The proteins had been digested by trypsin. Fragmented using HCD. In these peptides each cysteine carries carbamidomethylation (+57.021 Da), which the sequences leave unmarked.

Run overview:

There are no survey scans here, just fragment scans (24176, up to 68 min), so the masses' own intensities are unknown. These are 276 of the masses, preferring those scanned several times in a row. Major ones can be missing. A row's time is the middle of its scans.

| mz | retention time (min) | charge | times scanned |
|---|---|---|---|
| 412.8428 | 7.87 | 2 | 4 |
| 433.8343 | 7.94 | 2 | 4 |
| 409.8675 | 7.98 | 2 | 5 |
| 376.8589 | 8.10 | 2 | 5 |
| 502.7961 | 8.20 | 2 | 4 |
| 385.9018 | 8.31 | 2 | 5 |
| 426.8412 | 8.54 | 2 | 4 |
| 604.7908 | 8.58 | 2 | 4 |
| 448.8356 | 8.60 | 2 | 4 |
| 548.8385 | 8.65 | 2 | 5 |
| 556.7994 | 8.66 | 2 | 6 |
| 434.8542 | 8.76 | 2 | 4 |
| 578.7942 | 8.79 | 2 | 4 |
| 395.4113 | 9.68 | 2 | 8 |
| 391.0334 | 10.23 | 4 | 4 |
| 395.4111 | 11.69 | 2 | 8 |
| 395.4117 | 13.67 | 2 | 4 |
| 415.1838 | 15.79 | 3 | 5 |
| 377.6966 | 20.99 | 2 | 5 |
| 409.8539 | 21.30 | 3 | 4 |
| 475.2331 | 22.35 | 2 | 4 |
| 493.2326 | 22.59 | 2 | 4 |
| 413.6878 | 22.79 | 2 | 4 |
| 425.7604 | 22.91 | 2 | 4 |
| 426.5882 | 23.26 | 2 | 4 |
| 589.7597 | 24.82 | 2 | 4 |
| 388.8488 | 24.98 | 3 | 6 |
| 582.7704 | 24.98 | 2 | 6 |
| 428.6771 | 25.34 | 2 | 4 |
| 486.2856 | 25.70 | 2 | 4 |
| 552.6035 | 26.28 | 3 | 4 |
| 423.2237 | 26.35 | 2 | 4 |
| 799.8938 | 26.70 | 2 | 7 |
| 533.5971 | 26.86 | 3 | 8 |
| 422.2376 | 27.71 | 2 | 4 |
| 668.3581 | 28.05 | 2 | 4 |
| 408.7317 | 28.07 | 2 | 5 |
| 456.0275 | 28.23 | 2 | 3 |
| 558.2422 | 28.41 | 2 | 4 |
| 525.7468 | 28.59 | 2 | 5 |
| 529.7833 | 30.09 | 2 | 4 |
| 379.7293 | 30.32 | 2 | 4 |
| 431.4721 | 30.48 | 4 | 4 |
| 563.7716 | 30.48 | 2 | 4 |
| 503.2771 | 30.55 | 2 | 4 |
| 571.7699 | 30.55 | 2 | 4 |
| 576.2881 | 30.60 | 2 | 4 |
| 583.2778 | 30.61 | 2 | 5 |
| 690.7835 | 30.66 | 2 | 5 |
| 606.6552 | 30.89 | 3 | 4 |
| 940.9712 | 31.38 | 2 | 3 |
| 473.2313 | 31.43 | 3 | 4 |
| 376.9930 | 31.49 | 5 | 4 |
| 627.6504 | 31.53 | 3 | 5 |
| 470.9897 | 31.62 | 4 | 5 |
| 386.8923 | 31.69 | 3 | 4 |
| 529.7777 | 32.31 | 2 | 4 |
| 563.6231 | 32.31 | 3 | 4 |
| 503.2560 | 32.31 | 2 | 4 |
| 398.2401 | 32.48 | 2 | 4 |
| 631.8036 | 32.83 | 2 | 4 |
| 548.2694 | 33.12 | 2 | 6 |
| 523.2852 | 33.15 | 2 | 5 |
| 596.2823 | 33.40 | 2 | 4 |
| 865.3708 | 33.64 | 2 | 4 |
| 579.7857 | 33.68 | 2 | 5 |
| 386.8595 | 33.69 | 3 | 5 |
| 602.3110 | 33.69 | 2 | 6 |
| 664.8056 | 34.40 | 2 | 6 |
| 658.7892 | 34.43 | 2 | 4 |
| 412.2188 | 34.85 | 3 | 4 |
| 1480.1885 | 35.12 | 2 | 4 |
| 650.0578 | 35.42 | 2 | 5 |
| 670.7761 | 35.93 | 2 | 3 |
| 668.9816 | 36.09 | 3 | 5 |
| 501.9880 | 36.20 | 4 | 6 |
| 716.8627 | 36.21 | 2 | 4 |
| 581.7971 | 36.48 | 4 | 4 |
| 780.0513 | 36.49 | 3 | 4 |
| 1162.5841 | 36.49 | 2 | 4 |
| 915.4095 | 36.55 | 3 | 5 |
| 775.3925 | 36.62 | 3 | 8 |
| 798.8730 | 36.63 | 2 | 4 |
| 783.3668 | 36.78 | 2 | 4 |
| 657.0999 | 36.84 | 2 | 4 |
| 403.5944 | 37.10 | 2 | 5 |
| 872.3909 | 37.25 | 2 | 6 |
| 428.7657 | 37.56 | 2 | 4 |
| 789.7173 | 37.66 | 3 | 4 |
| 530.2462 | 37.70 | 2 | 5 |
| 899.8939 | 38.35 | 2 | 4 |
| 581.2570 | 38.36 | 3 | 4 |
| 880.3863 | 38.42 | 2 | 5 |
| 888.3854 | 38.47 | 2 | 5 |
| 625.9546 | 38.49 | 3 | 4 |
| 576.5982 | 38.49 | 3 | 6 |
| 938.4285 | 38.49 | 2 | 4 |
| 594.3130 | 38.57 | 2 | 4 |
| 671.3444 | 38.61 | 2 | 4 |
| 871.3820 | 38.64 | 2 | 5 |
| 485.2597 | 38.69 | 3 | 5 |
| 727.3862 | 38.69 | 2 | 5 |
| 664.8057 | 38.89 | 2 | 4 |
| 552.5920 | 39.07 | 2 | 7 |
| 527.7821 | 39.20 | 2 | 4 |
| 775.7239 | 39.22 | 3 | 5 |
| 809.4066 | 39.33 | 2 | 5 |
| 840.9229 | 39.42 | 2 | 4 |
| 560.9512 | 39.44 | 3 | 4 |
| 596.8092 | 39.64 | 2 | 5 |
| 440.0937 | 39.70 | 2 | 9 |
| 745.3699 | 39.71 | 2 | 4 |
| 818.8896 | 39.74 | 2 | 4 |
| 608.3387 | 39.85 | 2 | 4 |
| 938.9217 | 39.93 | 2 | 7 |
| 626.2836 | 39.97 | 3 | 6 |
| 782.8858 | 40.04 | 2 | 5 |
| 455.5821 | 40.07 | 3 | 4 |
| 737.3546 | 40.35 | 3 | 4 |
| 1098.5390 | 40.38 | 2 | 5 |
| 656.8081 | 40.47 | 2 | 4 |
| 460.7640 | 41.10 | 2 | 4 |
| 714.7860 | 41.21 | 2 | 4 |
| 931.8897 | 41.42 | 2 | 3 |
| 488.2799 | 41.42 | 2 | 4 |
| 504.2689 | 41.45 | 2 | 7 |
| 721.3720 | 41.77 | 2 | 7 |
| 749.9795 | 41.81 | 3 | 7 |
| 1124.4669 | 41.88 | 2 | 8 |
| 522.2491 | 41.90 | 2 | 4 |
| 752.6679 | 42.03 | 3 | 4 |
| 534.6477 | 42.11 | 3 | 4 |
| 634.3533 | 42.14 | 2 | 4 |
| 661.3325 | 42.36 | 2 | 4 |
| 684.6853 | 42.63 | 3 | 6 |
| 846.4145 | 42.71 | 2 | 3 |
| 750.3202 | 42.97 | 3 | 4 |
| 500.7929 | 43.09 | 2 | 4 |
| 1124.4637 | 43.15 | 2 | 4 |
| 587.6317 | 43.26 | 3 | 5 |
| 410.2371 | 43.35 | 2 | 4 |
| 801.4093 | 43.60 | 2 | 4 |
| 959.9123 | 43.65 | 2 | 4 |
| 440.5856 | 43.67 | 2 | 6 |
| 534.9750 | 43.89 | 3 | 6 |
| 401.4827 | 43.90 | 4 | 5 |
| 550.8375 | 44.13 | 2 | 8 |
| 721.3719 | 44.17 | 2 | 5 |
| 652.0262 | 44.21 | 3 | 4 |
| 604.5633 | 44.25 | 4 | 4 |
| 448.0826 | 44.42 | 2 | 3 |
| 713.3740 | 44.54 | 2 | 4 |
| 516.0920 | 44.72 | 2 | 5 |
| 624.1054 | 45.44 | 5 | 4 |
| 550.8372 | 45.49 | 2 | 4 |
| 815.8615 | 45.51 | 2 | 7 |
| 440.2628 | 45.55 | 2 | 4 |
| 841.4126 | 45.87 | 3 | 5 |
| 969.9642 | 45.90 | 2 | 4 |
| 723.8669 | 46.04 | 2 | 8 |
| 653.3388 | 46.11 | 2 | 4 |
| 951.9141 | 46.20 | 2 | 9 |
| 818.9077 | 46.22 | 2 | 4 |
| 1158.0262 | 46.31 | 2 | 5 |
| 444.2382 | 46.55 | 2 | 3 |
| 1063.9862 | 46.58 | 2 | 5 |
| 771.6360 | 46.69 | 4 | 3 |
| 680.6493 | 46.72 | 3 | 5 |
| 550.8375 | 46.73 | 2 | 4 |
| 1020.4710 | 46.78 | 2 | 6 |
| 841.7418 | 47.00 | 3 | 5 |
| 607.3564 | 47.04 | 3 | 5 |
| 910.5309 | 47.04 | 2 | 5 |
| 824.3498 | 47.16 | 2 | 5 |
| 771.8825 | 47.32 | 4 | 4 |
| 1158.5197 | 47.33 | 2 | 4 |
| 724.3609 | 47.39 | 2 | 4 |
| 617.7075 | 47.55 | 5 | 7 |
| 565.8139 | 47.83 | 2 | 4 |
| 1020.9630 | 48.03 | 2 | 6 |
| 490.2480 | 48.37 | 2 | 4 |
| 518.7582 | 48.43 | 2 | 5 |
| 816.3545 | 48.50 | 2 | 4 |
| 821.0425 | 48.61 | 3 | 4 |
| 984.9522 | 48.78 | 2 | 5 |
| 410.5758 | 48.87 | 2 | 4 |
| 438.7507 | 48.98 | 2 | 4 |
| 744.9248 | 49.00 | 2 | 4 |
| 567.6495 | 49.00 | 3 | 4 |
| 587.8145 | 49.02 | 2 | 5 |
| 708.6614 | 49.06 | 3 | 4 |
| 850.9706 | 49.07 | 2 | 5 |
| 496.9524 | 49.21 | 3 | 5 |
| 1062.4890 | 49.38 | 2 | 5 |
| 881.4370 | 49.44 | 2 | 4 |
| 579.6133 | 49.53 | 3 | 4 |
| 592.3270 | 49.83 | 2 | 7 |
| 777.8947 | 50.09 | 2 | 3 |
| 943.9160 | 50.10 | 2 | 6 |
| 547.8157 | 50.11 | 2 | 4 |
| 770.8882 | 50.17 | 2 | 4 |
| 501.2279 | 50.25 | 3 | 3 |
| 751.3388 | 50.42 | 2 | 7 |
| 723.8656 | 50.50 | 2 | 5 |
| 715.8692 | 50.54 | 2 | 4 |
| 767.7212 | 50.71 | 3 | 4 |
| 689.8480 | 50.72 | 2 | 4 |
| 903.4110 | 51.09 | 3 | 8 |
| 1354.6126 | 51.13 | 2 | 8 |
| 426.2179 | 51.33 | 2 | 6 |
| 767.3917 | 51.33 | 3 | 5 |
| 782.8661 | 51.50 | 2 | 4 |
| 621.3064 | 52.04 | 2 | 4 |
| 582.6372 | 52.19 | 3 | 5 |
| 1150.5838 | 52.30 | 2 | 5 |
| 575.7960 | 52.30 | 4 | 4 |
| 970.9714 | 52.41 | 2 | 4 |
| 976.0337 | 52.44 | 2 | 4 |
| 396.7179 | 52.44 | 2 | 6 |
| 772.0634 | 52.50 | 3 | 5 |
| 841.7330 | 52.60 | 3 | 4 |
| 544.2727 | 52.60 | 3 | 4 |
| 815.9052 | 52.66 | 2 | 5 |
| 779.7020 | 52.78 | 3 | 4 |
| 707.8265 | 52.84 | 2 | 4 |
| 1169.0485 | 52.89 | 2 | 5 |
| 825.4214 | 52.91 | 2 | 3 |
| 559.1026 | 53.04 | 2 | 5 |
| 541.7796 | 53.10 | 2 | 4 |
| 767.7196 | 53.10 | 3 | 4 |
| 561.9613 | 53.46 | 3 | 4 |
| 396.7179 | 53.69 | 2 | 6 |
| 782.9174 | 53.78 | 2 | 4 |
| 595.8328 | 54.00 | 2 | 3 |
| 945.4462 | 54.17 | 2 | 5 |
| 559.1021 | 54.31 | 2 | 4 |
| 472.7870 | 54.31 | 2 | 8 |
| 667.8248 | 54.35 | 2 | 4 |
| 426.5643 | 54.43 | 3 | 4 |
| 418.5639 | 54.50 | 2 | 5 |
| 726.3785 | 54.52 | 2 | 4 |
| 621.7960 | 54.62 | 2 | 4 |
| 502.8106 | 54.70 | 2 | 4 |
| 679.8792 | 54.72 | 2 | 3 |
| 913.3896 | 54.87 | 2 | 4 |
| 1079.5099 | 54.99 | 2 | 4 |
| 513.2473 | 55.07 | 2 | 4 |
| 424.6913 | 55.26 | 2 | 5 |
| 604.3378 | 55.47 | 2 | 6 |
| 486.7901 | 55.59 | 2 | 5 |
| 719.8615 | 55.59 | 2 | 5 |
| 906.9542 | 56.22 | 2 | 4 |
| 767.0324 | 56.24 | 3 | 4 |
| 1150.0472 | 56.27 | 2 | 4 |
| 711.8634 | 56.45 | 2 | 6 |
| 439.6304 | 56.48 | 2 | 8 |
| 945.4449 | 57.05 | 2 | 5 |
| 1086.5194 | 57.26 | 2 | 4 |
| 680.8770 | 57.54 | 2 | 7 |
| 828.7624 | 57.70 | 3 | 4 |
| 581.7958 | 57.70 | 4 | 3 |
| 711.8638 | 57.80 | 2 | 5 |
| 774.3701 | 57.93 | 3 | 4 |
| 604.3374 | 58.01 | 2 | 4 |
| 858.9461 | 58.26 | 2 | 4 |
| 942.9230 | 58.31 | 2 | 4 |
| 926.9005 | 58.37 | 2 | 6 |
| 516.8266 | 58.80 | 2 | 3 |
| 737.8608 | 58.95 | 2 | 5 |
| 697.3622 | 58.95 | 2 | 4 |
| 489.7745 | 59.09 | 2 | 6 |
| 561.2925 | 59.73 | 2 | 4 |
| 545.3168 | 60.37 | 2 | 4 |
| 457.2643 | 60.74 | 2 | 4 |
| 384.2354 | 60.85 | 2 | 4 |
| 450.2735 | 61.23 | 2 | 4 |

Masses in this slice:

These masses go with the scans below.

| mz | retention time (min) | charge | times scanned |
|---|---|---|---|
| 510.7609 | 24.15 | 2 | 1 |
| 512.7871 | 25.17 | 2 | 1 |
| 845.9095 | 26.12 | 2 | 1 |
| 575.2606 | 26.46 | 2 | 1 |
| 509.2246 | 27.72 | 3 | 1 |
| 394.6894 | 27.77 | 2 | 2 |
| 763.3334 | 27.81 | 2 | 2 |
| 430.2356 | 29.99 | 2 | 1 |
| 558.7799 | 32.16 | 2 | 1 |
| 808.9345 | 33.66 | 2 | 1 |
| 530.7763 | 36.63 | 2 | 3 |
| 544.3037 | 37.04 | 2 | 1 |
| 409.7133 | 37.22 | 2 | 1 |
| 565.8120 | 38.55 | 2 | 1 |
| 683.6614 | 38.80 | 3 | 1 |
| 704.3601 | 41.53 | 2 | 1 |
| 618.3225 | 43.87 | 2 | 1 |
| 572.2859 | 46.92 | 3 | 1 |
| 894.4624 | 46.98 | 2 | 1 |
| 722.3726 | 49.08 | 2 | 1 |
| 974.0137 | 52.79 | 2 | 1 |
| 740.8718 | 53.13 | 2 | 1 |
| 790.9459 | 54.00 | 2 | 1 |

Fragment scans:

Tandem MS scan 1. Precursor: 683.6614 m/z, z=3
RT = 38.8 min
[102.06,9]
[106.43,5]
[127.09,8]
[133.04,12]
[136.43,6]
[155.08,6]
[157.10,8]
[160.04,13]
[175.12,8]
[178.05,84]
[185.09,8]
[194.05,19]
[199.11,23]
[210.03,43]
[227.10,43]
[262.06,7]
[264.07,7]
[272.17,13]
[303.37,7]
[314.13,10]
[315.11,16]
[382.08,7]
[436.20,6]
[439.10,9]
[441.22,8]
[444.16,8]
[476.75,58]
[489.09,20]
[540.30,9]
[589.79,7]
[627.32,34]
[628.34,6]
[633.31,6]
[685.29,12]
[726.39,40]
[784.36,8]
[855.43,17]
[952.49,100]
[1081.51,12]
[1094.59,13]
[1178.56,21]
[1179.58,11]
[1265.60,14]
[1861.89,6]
Peptide call: GPCEQLVSPEPEVSVHER, probability 99%
Assigned peaks: 952.49 -> y8, 476.75 -> y8 2+, 227.10 -> internal PE, 726.39 -> y6, 627.32 -> y5, 199.11 -> internal PE-CO, 1178.56 -> y10, 855.43 -> y7, 315.11 -> b3, 1265.60 -> y11, 685.29 -> b6, 133.04 -> imm C(cam), 1081.51 -> y9, 314.13 -> internal SPE, 540.30 -> y4, 102.06 -> imm E, 175.12 -> y1, 441.22 -> y3, 444.16 -> b4, 784.36 -> b7, 185.09 -> internal SP, 127.09 -> a2, 157.10 -> internal SP-CO, 589.79 -> y10 2+, 155.08 -> b2, 633.31 -> y11 2+

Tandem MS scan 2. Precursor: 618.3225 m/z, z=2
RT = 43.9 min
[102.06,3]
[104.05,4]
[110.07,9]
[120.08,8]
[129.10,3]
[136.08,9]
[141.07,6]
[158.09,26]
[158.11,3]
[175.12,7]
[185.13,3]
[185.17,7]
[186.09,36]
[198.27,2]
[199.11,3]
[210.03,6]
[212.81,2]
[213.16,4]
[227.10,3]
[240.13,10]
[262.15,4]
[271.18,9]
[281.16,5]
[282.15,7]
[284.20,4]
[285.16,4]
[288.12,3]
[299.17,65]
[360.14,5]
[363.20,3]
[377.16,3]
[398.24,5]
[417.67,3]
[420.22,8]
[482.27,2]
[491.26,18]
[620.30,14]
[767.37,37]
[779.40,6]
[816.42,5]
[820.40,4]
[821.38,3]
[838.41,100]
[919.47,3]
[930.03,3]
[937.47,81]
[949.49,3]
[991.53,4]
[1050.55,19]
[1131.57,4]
Peptide call: NALVAFEAGTSR, probability 99%
Assigned peaks: 838.41 -> y8, 937.47 -> y9, 299.17 -> b3, 767.37 -> y7, 186.09 -> b2, 158.09 -> a2, 1050.55 -> y10, 491.26 -> y5, 620.30 -> y6, 271.18 -> a3, 120.08 -> imm F, 420.22 -> y4, 282.15 -> b3-NH3, 185.17 -> internal LV-CO, 175.12 -> y1, 398.24 -> b4, 281.16 -> b3-H2O, 816.42 -> b8, 284.20 -> internal ALV, 213.16 -> internal LV, 262.15 -> y2, 820.40 -> y8-H2O, 363.20 -> y3, 919.47 -> y9-H2O, 185.13 -> internal AL, 102.06 -> imm E, 821.38 -> y8-NH3

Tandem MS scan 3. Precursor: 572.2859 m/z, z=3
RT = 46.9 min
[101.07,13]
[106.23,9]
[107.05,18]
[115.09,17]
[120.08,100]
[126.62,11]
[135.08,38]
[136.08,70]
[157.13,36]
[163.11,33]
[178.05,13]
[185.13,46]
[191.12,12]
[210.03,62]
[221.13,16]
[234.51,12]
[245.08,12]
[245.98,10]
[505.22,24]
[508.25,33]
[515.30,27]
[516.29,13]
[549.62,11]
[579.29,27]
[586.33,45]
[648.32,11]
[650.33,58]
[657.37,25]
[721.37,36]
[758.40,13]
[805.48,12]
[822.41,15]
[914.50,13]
Peptide call: LASSAIDAYTAAAVM[+15.9949]SR with an M+1 precursor, probability 90%
Assigned peaks: 136.08 -> imm Y, 650.33 -> y6, 185.13 -> b2, 586.33 -> y6-CH4SO, 157.13 -> a2, 721.37 -> y7, 508.25 -> y4, 579.29 -> y5, 657.37 -> y7-CH4SO, 822.41 -> y8

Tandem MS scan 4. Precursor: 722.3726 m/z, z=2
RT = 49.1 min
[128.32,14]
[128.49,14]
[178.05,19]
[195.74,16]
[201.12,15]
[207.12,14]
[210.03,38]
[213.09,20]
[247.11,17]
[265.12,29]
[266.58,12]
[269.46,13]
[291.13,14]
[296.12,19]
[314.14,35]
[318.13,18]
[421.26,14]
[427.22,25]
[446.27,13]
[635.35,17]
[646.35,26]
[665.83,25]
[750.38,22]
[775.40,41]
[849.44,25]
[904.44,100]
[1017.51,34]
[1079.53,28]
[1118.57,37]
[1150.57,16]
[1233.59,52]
Peptide call: LPDTIEEAEALSR, probability 99%
Assigned peaks: 904.44 -> y8, 1233.59 -> y11, 775.40 -> y7, 1118.57 -> y10, 314.14 -> internal PDT, 1017.51 -> y9, 646.35 -> y6, 665.83 -> y12 2+, 427.22 -> b4, 213.09 -> internal PD, 296.12 -> internal PDT-H2O, 201.12 -> internal LS, 446.27 -> y4

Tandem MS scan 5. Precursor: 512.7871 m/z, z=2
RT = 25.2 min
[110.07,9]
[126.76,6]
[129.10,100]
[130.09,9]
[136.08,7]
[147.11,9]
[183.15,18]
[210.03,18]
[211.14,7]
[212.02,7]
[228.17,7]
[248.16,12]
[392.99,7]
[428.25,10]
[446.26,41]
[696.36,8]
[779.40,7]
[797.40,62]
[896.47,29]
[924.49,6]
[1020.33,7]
Peptide call: KVTSYPTTK, probability 99%
Assigned peaks: 129.10 -> y1-H2O, 797.40 -> y7, 446.26 -> y4, 896.47 -> y8, 248.16 -> y2, 428.25 -> y4-H2O, 130.09 -> y1-NH3, 147.11 -> y1, 696.36 -> y6, 136.08 -> imm Y, 228.17 -> b2, 211.14 -> b2-NH3, 779.40 -> y7-H2O

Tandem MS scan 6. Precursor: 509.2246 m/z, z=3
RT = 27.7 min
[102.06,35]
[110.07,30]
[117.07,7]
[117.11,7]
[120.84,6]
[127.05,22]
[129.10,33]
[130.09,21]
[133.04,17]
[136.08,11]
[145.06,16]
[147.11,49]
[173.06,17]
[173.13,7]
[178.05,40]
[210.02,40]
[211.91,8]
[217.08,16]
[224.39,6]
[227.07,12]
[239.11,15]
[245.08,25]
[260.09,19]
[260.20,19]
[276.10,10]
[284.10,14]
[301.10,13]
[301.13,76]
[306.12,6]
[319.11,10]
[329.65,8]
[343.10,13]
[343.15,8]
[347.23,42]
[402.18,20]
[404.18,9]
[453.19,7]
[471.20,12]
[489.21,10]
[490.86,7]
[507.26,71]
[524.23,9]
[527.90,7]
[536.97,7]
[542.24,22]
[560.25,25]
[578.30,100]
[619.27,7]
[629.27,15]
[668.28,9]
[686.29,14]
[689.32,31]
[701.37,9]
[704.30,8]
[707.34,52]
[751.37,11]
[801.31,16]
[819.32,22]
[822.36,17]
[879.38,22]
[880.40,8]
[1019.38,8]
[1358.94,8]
Peptide call: YHTSASGDEACSLK, probability 99%
Assigned peaks: 578.30 -> y5, 301.13 -> b2, 507.26 -> y4, 707.34 -> y6, 147.11 -> y1, 347.23 -> y3, 102.06 -> imm E, 129.10 -> y1-H2O, 689.32 -> y6-H2O, 110.07 -> imm H, 245.08 -> internal DE, 560.25 -> b5, 879.38 -> y8, 127.05 -> internal SG-H2O, 542.24 -> b5-H2O, 819.32 -> b8, 130.09 -> y1-NH3, 402.18 -> b3, 260.09 -> internal SGD, 260.20 -> y2, 173.06 -> internal GD, 133.04 -> imm C(cam), 822.36 -> y7, 217.08 -> internal DE-CO, 801.31 -> b8-H2O, 145.06 -> internal SG, 629.27 -> b6-H2O, 239.11 -> internal HT, 686.29 -> b7-H2O, 301.10 -> internal ACS-H2O, 227.07 -> internal DE-H2O, 471.20 -> b4-H2O, 136.08 -> imm Y, 319.11 -> internal ACS, 489.21 -> b4, 704.30 -> b7, 117.07 -> internal SG-CO

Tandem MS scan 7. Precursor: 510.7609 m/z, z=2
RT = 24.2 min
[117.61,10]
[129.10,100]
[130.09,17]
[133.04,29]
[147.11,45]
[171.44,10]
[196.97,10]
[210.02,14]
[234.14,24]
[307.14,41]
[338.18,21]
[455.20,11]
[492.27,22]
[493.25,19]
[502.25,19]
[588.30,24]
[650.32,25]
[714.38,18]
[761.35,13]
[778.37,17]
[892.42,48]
Peptide call: KNQTEICK, probability 99%
Assigned peaks: 129.10 -> y1-H2O, 892.42 -> y7, 147.11 -> y1, 307.14 -> y2, 133.04 -> imm C(cam), 650.32 -> y5, 502.25 -> prec-NH3 2+, 714.38 -> b6, 130.09 -> y1-NH3, 778.37 -> y6, 761.35 -> y6-NH3

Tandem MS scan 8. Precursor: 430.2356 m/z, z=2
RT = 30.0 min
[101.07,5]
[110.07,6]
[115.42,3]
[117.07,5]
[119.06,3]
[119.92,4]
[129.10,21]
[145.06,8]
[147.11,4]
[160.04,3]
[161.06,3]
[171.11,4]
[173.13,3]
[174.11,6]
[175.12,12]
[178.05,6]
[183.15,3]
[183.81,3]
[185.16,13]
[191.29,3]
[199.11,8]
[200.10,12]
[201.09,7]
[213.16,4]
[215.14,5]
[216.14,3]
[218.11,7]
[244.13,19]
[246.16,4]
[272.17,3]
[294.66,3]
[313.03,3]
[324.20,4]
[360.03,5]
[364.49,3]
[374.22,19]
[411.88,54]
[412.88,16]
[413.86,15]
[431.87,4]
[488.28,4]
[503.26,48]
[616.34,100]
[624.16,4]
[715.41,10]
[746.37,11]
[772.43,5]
Peptide call: SGVLEQAR, probability 99%
Assigned peaks: 616.34 -> y5, 503.26 -> y4, 374.22 -> y3, 244.13 -> b3, 185.16 -> internal VL-CO, 200.10 -> internal QA, 175.12 -> y1, 715.41 -> y6, 145.06 -> b2, 117.07 -> a2, 101.07 -> imm Q, 772.43 -> y7, 246.16 -> y2, 213.16 -> internal VL, 216.14 -> a3

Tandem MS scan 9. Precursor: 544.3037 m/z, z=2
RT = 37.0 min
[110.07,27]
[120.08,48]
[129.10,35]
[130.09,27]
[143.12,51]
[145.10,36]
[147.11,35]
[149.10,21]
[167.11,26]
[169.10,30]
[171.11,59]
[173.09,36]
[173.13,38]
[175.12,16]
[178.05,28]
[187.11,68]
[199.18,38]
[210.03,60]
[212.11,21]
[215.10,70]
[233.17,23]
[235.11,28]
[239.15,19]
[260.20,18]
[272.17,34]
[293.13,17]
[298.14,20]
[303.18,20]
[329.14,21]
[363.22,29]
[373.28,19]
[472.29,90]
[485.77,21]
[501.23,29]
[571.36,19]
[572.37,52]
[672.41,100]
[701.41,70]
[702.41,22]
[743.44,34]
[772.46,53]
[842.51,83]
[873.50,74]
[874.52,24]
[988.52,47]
Peptide call: VDTAEAQIIK, probability 99%
Assigned peaks: 873.50 -> y8, 215.10 -> b2, 701.41 -> y6, 187.11 -> a2, 772.46 -> y7, 572.37 -> y5, 988.52 -> y9, 147.11 -> y1, 129.10 -> y1-H2O, 130.09 -> y1-NH3, 329.14 -> internal EAQ, 485.77 -> y9-H2O 2+, 298.14 -> b3-H2O, 373.28 -> y3, 260.20 -> y2

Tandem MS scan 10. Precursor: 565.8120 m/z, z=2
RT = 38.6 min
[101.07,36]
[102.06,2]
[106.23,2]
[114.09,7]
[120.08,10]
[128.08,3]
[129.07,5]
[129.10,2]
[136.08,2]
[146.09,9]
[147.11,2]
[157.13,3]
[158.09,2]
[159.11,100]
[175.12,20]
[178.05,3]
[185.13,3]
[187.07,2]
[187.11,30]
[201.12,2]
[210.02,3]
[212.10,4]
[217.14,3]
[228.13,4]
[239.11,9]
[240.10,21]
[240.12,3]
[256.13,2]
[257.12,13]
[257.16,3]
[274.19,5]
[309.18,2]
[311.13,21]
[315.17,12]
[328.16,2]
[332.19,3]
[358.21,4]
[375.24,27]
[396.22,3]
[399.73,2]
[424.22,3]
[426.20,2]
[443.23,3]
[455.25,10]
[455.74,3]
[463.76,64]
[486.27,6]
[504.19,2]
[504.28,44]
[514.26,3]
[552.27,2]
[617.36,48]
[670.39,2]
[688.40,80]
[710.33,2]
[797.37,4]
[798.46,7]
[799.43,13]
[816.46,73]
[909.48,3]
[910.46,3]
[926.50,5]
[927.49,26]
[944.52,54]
Peptide call: SVQQALETVR, probability 99%
Assigned peaks: 159.11 -> a2, 688.40 -> y6, 816.46 -> y7, 463.76 -> y8-H2O 2+, 944.52 -> y8, 617.36 -> y5, 504.28 -> y4, 101.07 -> imm Q, 187.11 -> b2, 375.24 -> y3, 927.49 -> y8-NH3, 175.12 -> y1, 257.12 -> internal QQ, 799.43 -> y7-NH3, 315.17 -> b3, 486.27 -> y4-H2O, 926.50 -> y8-H2O, 274.19 -> y2, 358.21 -> y3-NH3, 228.13 -> internal VQ, 157.13 -> internal AL-CO, 514.26 -> b5, 443.23 -> b4, 185.13 -> internal AL, 328.16 -> internal QQA, 201.12 -> internal TV, 158.09 -> y1-NH3, 309.18 -> y5 2+, 399.73 -> y7-H2O 2+, 670.39 -> y6-H2O, 102.06 -> imm E, 426.20 -> b4-NH3

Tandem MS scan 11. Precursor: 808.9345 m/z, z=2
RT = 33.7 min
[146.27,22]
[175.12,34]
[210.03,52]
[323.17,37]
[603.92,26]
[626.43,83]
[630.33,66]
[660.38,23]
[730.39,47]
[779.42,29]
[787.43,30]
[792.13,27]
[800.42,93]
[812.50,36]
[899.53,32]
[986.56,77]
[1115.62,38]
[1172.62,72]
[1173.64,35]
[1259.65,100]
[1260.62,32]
Peptide call: RSLSGESSGEPLIKR with an M+1 precursor, probability 90%
Assigned peaks: 1259.65 -> y12, 626.43 -> y5, 986.56 -> y9, 1172.62 -> y11, 630.33 -> b6, 730.39 -> y14 2+, 1115.62 -> y10, 812.50 -> y7, 175.12 -> y1, 899.53 -> y8

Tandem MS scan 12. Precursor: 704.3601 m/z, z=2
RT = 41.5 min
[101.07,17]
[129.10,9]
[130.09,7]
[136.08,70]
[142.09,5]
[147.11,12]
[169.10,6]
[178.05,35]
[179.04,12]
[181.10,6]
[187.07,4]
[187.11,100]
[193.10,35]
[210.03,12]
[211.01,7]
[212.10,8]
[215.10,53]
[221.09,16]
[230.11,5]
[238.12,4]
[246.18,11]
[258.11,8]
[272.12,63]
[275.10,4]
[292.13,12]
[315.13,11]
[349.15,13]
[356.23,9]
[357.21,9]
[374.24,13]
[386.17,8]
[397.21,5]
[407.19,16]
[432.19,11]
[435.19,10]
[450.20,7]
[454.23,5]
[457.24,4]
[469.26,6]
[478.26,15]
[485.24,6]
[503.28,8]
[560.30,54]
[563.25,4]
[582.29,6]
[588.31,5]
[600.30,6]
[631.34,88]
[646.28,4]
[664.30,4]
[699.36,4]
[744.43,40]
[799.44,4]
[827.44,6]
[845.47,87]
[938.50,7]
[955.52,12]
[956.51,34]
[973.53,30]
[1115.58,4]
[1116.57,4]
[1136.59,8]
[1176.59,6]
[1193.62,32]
Peptide call: DVGYQTIAGEQVK, probability 99%
Assigned peaks: 187.11 -> a2, 631.34 -> y6, 845.47 -> y8, 136.08 -> imm Y, 272.12 -> b3, 560.30 -> y5, 215.10 -> b2, 744.43 -> y7, 193.10 -> internal GY-CO, 956.51 -> y9-NH3, 1193.62 -> y11, 973.53 -> y9, 101.07 -> imm Q, 407.19 -> a4, 221.09 -> internal GY, 478.26 -> y9-H2O 2+, 349.15 -> internal GYQ, 374.24 -> y3, 292.13 -> internal YQ, 955.52 -> y9-H2O, 147.11 -> y1, 246.18 -> y2, 315.13 -> internal GEQ, 435.19 -> b4, 357.21 -> y3-NH3, 129.10 -> y1-H2O, 356.23 -> y3-H2O, 386.17 -> internal AGEQ, 258.11 -> internal EQ, 212.10 -> internal QT-H2O, 503.28 -> y4, 1136.59 -> y10, 450.20 -> internal GYQT, 130.09 -> y1-NH3, 1176.59 -> y11-NH3, 230.11 -> internal QT, 588.31 -> y11-H2O 2+, 664.30 -> b6, 187.07 -> internal GE, 646.28 -> b6-H2O, 563.25 -> b5

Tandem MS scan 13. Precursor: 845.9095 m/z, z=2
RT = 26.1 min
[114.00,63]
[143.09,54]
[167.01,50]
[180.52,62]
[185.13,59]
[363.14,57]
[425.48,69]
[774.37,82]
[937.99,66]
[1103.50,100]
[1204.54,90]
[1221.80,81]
Peptide call: LASTNTNNTGANTNAAR, probability 85%; else other, probability 15%
Assigned peaks: 1103.50 -> y11, 1204.54 -> y12, 774.37 -> y8, 185.13 -> b2

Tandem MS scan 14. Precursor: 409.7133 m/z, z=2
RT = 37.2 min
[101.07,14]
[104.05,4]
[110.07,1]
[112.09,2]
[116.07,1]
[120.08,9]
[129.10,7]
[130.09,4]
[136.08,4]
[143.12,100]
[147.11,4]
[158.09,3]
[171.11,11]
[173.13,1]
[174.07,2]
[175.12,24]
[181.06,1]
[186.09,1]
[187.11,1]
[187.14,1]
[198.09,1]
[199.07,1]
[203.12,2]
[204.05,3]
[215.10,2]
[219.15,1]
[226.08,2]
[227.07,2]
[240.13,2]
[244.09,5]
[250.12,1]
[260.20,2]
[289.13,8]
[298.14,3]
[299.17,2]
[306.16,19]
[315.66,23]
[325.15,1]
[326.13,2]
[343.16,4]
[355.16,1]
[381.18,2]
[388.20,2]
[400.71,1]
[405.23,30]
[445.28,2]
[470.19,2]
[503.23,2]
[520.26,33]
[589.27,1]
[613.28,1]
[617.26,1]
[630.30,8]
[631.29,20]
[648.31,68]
Peptide call: GIQDVMR, probability 99%
Assigned peaks: 143.12 -> a2, 648.31 -> y5, 520.26 -> y4, 405.23 -> y3, 175.12 -> y1, 315.66 -> y5-H2O 2+, 631.29 -> y5-NH3, 306.16 -> y2, 101.07 -> imm Q, 171.11 -> b2, 289.13 -> y2-NH3, 630.30 -> y5-H2O, 244.09 -> internal QD, 343.16 -> internal QDV, 104.05 -> imm M, 158.09 -> y1-NH3, 503.23 -> y4-NH3, 388.20 -> y3-NH3, 112.09 -> imm R-NH3, 215.10 -> internal DV, 299.17 -> b3, 400.71 -> prec-H2O 2+, 187.11 -> internal DV-CO

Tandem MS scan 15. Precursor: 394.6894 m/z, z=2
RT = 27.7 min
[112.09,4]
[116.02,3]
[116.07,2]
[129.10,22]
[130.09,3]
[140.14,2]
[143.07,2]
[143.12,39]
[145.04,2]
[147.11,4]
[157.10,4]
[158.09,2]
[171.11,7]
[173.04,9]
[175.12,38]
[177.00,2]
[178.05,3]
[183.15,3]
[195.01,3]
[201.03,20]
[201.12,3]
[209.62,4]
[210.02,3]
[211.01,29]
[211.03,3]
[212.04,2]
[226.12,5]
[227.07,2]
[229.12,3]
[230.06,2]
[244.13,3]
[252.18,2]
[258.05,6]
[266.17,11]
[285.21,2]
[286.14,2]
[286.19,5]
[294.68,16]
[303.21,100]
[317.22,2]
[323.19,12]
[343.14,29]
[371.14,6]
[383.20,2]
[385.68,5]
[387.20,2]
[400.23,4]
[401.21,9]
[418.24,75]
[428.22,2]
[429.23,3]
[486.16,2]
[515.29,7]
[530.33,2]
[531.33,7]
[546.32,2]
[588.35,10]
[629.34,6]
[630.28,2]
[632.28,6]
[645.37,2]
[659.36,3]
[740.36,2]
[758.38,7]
Peptide call: not identified

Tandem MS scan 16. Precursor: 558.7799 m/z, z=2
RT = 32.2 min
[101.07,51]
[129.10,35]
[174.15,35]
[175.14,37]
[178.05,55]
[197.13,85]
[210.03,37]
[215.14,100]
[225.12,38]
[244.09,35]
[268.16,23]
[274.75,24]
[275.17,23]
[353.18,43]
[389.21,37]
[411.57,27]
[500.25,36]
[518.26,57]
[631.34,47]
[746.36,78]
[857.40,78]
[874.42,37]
Peptide call: ELQDIENQK, probability 99%
Assigned peaks: 215.14 -> a2, 857.40 -> y7-NH3, 746.36 -> y6, 518.26 -> y4, 101.07 -> imm Q, 631.34 -> y5, 353.18 -> b3-H2O, 225.12 -> b2-H2O, 874.42 -> y7, 389.21 -> y3, 500.25 -> y4-H2O, 129.10 -> y1-H2O, 244.09 -> internal QD, 275.17 -> y2

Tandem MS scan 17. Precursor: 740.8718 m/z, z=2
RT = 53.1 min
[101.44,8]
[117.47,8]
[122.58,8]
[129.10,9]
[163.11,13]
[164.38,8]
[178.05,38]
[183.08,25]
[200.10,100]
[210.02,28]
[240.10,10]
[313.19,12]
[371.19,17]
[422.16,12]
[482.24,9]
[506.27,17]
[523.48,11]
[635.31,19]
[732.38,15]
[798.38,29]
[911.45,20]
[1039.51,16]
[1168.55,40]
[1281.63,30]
Peptide call: AQIEQIYEEMVK, probability 99%
Assigned peaks: 200.10 -> b2, 1168.55 -> y9, 1281.63 -> y10, 798.38 -> y6, 183.08 -> b2-NH3, 911.45 -> y7, 635.31 -> y5, 506.27 -> y4, 371.19 -> internal QIE, 1039.51 -> y8, 313.19 -> b3, 422.16 -> internal YEE, 129.10 -> y1-H2O

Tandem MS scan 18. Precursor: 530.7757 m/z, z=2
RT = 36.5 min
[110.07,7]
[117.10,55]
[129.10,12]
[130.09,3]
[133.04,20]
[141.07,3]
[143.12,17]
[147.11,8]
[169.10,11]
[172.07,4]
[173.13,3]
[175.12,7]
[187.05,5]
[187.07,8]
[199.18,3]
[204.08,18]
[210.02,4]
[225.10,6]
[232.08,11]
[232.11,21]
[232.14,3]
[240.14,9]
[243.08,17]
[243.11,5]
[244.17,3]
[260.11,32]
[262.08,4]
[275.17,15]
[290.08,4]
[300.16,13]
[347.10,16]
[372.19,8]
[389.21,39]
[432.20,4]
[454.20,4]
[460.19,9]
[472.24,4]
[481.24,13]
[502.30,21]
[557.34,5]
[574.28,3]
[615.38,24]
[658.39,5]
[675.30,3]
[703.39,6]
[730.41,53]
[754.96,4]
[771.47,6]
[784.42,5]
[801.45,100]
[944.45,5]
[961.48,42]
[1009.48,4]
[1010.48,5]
Peptide call: VCADLINGAK, probability 99%
Assigned peaks: 801.45 -> y8, 730.41 -> y7, 961.48 -> y9, 389.21 -> y4, 260.11 -> b2, 615.38 -> y6, 232.11 -> a2, 502.30 -> y5, 133.04 -> imm C(cam), 204.08 -> internal CA-CO, 347.10 -> internal CAD, 275.17 -> y3, 300.16 -> internal ADL, 481.24 -> y9 2+, 129.10 -> y1-H2O, 232.08 -> internal CA, 460.19 -> internal CADL, 372.19 -> y4-NH3, 147.11 -> y1, 187.07 -> internal AD, 944.45 -> y9-NH3, 784.42 -> y8-NH3, 472.24 -> y9-H2O 2+, 172.07 -> internal NG, 130.09 -> y1-NH3

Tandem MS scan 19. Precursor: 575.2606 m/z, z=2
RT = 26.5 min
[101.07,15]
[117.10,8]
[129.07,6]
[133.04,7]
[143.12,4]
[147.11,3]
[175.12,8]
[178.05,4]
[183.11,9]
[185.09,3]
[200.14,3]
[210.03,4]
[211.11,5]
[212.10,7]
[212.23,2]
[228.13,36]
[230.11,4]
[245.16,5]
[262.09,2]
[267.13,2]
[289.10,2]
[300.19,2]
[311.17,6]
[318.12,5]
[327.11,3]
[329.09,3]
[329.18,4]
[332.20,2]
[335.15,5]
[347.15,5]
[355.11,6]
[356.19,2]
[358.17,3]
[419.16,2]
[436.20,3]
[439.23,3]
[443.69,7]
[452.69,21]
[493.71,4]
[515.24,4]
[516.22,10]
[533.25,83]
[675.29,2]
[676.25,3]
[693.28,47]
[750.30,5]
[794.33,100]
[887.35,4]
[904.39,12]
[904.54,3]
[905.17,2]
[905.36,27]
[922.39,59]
Peptide call: GAVQTCPTCR, probability 99%
Assigned peaks: 794.33 -> y6, 533.25 -> y4, 922.39 -> y7, 693.28 -> y5, 228.13 -> b3, 905.36 -> y7-NH3, 452.69 -> y7-H2O 2+, 101.07 -> a2, 516.22 -> y4-NH3, 175.12 -> y1, 212.10 -> internal QT-H2O, 133.04 -> imm C(cam), 129.07 -> b2, 311.17 -> internal VQT-H2O, 318.12 -> y2-NH3, 335.15 -> y2, 347.15 -> y5 2+, 230.11 -> internal QT, 515.24 -> y4-H2O, 329.18 -> internal VQT, 436.20 -> y3, 676.25 -> y5-NH3, 200.14 -> a3, 439.23 -> b5-H2O, 262.09 -> internal TC, 356.19 -> b4

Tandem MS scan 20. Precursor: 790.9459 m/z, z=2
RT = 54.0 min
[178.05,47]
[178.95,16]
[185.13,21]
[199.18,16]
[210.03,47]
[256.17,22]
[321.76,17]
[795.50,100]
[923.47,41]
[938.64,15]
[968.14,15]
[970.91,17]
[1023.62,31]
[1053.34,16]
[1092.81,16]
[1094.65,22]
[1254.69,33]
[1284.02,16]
Peptide call: LAAACADIPVTLRPL, probability 90%
Assigned peaks: 795.50 -> y7, 1254.69 -> y11, 1023.62 -> y9, 256.17 -> b3, 1094.65 -> y10, 185.13 -> b2

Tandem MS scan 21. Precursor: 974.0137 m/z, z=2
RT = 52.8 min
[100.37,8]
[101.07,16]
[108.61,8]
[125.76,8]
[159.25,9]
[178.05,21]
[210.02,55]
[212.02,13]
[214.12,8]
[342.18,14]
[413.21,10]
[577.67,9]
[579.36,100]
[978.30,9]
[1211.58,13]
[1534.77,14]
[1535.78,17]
Peptide call: NVQAPLLSVDTDDPPPLR, probability 90%
Assigned peaks: 579.36 -> y5, 101.07 -> imm Q, 342.18 -> b3, 1211.58 -> y11, 413.21 -> b4, 214.12 -> b2

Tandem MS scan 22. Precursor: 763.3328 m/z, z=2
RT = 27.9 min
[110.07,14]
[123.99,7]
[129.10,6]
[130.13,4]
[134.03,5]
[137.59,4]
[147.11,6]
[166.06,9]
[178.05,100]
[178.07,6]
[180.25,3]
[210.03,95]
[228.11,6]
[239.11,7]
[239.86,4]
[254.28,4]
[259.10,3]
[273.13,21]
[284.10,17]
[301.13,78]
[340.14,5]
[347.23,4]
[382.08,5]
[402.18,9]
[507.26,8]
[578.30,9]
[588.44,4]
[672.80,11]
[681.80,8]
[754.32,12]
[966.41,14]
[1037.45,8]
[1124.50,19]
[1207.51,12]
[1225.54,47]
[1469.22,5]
Same neutral mass as scan 6, at another charge and at about the same time. The peaks in common include that scan's b2, b3, y1, y3, y4 and y5.
Peptide call: YHTSASGDEACSLK, probability 99%
Assigned peaks: 301.13 -> b2, 1225.54 -> y12, 273.13 -> a2, 1124.50 -> y11, 110.07 -> imm H, 966.41 -> y9, 754.32 -> prec-H2O 2+, 1207.51 -> y12-H2O, 672.80 -> y13-H2O 2+, 402.18 -> b3, 578.30 -> y5, 681.80 -> y13 2+, 507.26 -> y4, 1037.45 -> y10, 239.11 -> internal HT, 129.10 -> y1-H2O, 147.11 -> y1, 347.23 -> y3

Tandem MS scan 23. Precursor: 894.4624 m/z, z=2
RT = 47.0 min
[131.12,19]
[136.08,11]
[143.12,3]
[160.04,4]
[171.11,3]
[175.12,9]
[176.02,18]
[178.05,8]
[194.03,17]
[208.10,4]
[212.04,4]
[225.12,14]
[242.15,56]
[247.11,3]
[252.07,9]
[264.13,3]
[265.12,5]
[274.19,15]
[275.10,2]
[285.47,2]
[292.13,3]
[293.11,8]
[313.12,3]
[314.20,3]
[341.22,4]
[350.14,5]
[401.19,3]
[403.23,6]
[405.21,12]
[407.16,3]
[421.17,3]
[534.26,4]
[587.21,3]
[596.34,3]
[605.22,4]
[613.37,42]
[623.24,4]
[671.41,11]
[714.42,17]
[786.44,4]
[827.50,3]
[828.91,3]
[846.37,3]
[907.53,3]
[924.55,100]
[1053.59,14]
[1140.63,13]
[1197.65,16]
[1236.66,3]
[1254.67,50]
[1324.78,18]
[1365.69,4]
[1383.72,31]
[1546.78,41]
Peptide call: LQYEGGSEPITPIEVR, probability 99%
Assigned peaks: 924.55 -> y8, 242.15 -> b2, 1254.67 -> y12, 613.37 -> y5, 1546.78 -> y14, 1383.72 -> y13, 714.42 -> y6, 1197.65 -> y11, 274.19 -> y2, 1053.59 -> y9, 225.12 -> b2-NH3, 1140.63 -> y10, 405.21 -> b3, 136.08 -> imm Y, 175.12 -> y1, 293.11 -> internal YE, 403.23 -> y3, 350.14 -> internal YEG, 265.12 -> internal YE-CO, 1365.69 -> y13-H2O, 534.26 -> b4, 828.91 -> y15-H2O 2+, 907.53 -> y8-NH3, 264.13 -> internal QY-CO, 1236.66 -> y12-H2O, 596.34 -> y5-NH3, 846.37 -> b8-H2O, 407.16 -> internal YEGG, 292.13 -> internal QY, 827.50 -> y7, 275.10 -> internal YE-H2O

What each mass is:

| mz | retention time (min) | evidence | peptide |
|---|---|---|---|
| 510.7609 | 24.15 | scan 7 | KNQTEICK |
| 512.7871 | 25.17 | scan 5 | KVTSYPTTK |
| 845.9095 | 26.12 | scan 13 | LASTNTNNTGANTNAAR |
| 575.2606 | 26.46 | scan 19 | GAVQTCPTCR |
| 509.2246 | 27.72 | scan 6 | YHTSASGDEACSLK |
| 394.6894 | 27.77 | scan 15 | unknown |
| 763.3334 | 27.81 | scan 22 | YHTSASGDEACSLK |
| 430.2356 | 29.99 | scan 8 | SGVLEQAR |
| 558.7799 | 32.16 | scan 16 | ELQDIENQK |
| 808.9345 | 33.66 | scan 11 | RSLSGESSGEPLIKR with an M+1 precursor |
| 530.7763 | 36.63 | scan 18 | VCADLINGAK |
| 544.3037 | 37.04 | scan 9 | VDTAEAQIIK |
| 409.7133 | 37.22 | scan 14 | GIQDVMR |
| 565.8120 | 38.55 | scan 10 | SVQQALETVR |
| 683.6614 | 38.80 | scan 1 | GPCEQLVSPEPEVSVHER |
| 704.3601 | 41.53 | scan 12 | DVGYQTIAGEQVK |
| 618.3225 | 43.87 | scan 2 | NALVAFEAGTSR |
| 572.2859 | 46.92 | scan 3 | LASSAIDAYTAAAVM[+15.9949]SR with an M+1 precursor |
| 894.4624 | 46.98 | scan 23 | LQYEGGSEPITPIEVR |
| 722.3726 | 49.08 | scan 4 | LPDTIEEAEALSR |
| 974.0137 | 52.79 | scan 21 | NVQAPLLSVDTDDPPPLR |
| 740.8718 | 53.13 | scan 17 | AQIEQIYEEMVK |
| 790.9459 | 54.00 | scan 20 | LAAACADIPVTLRPL |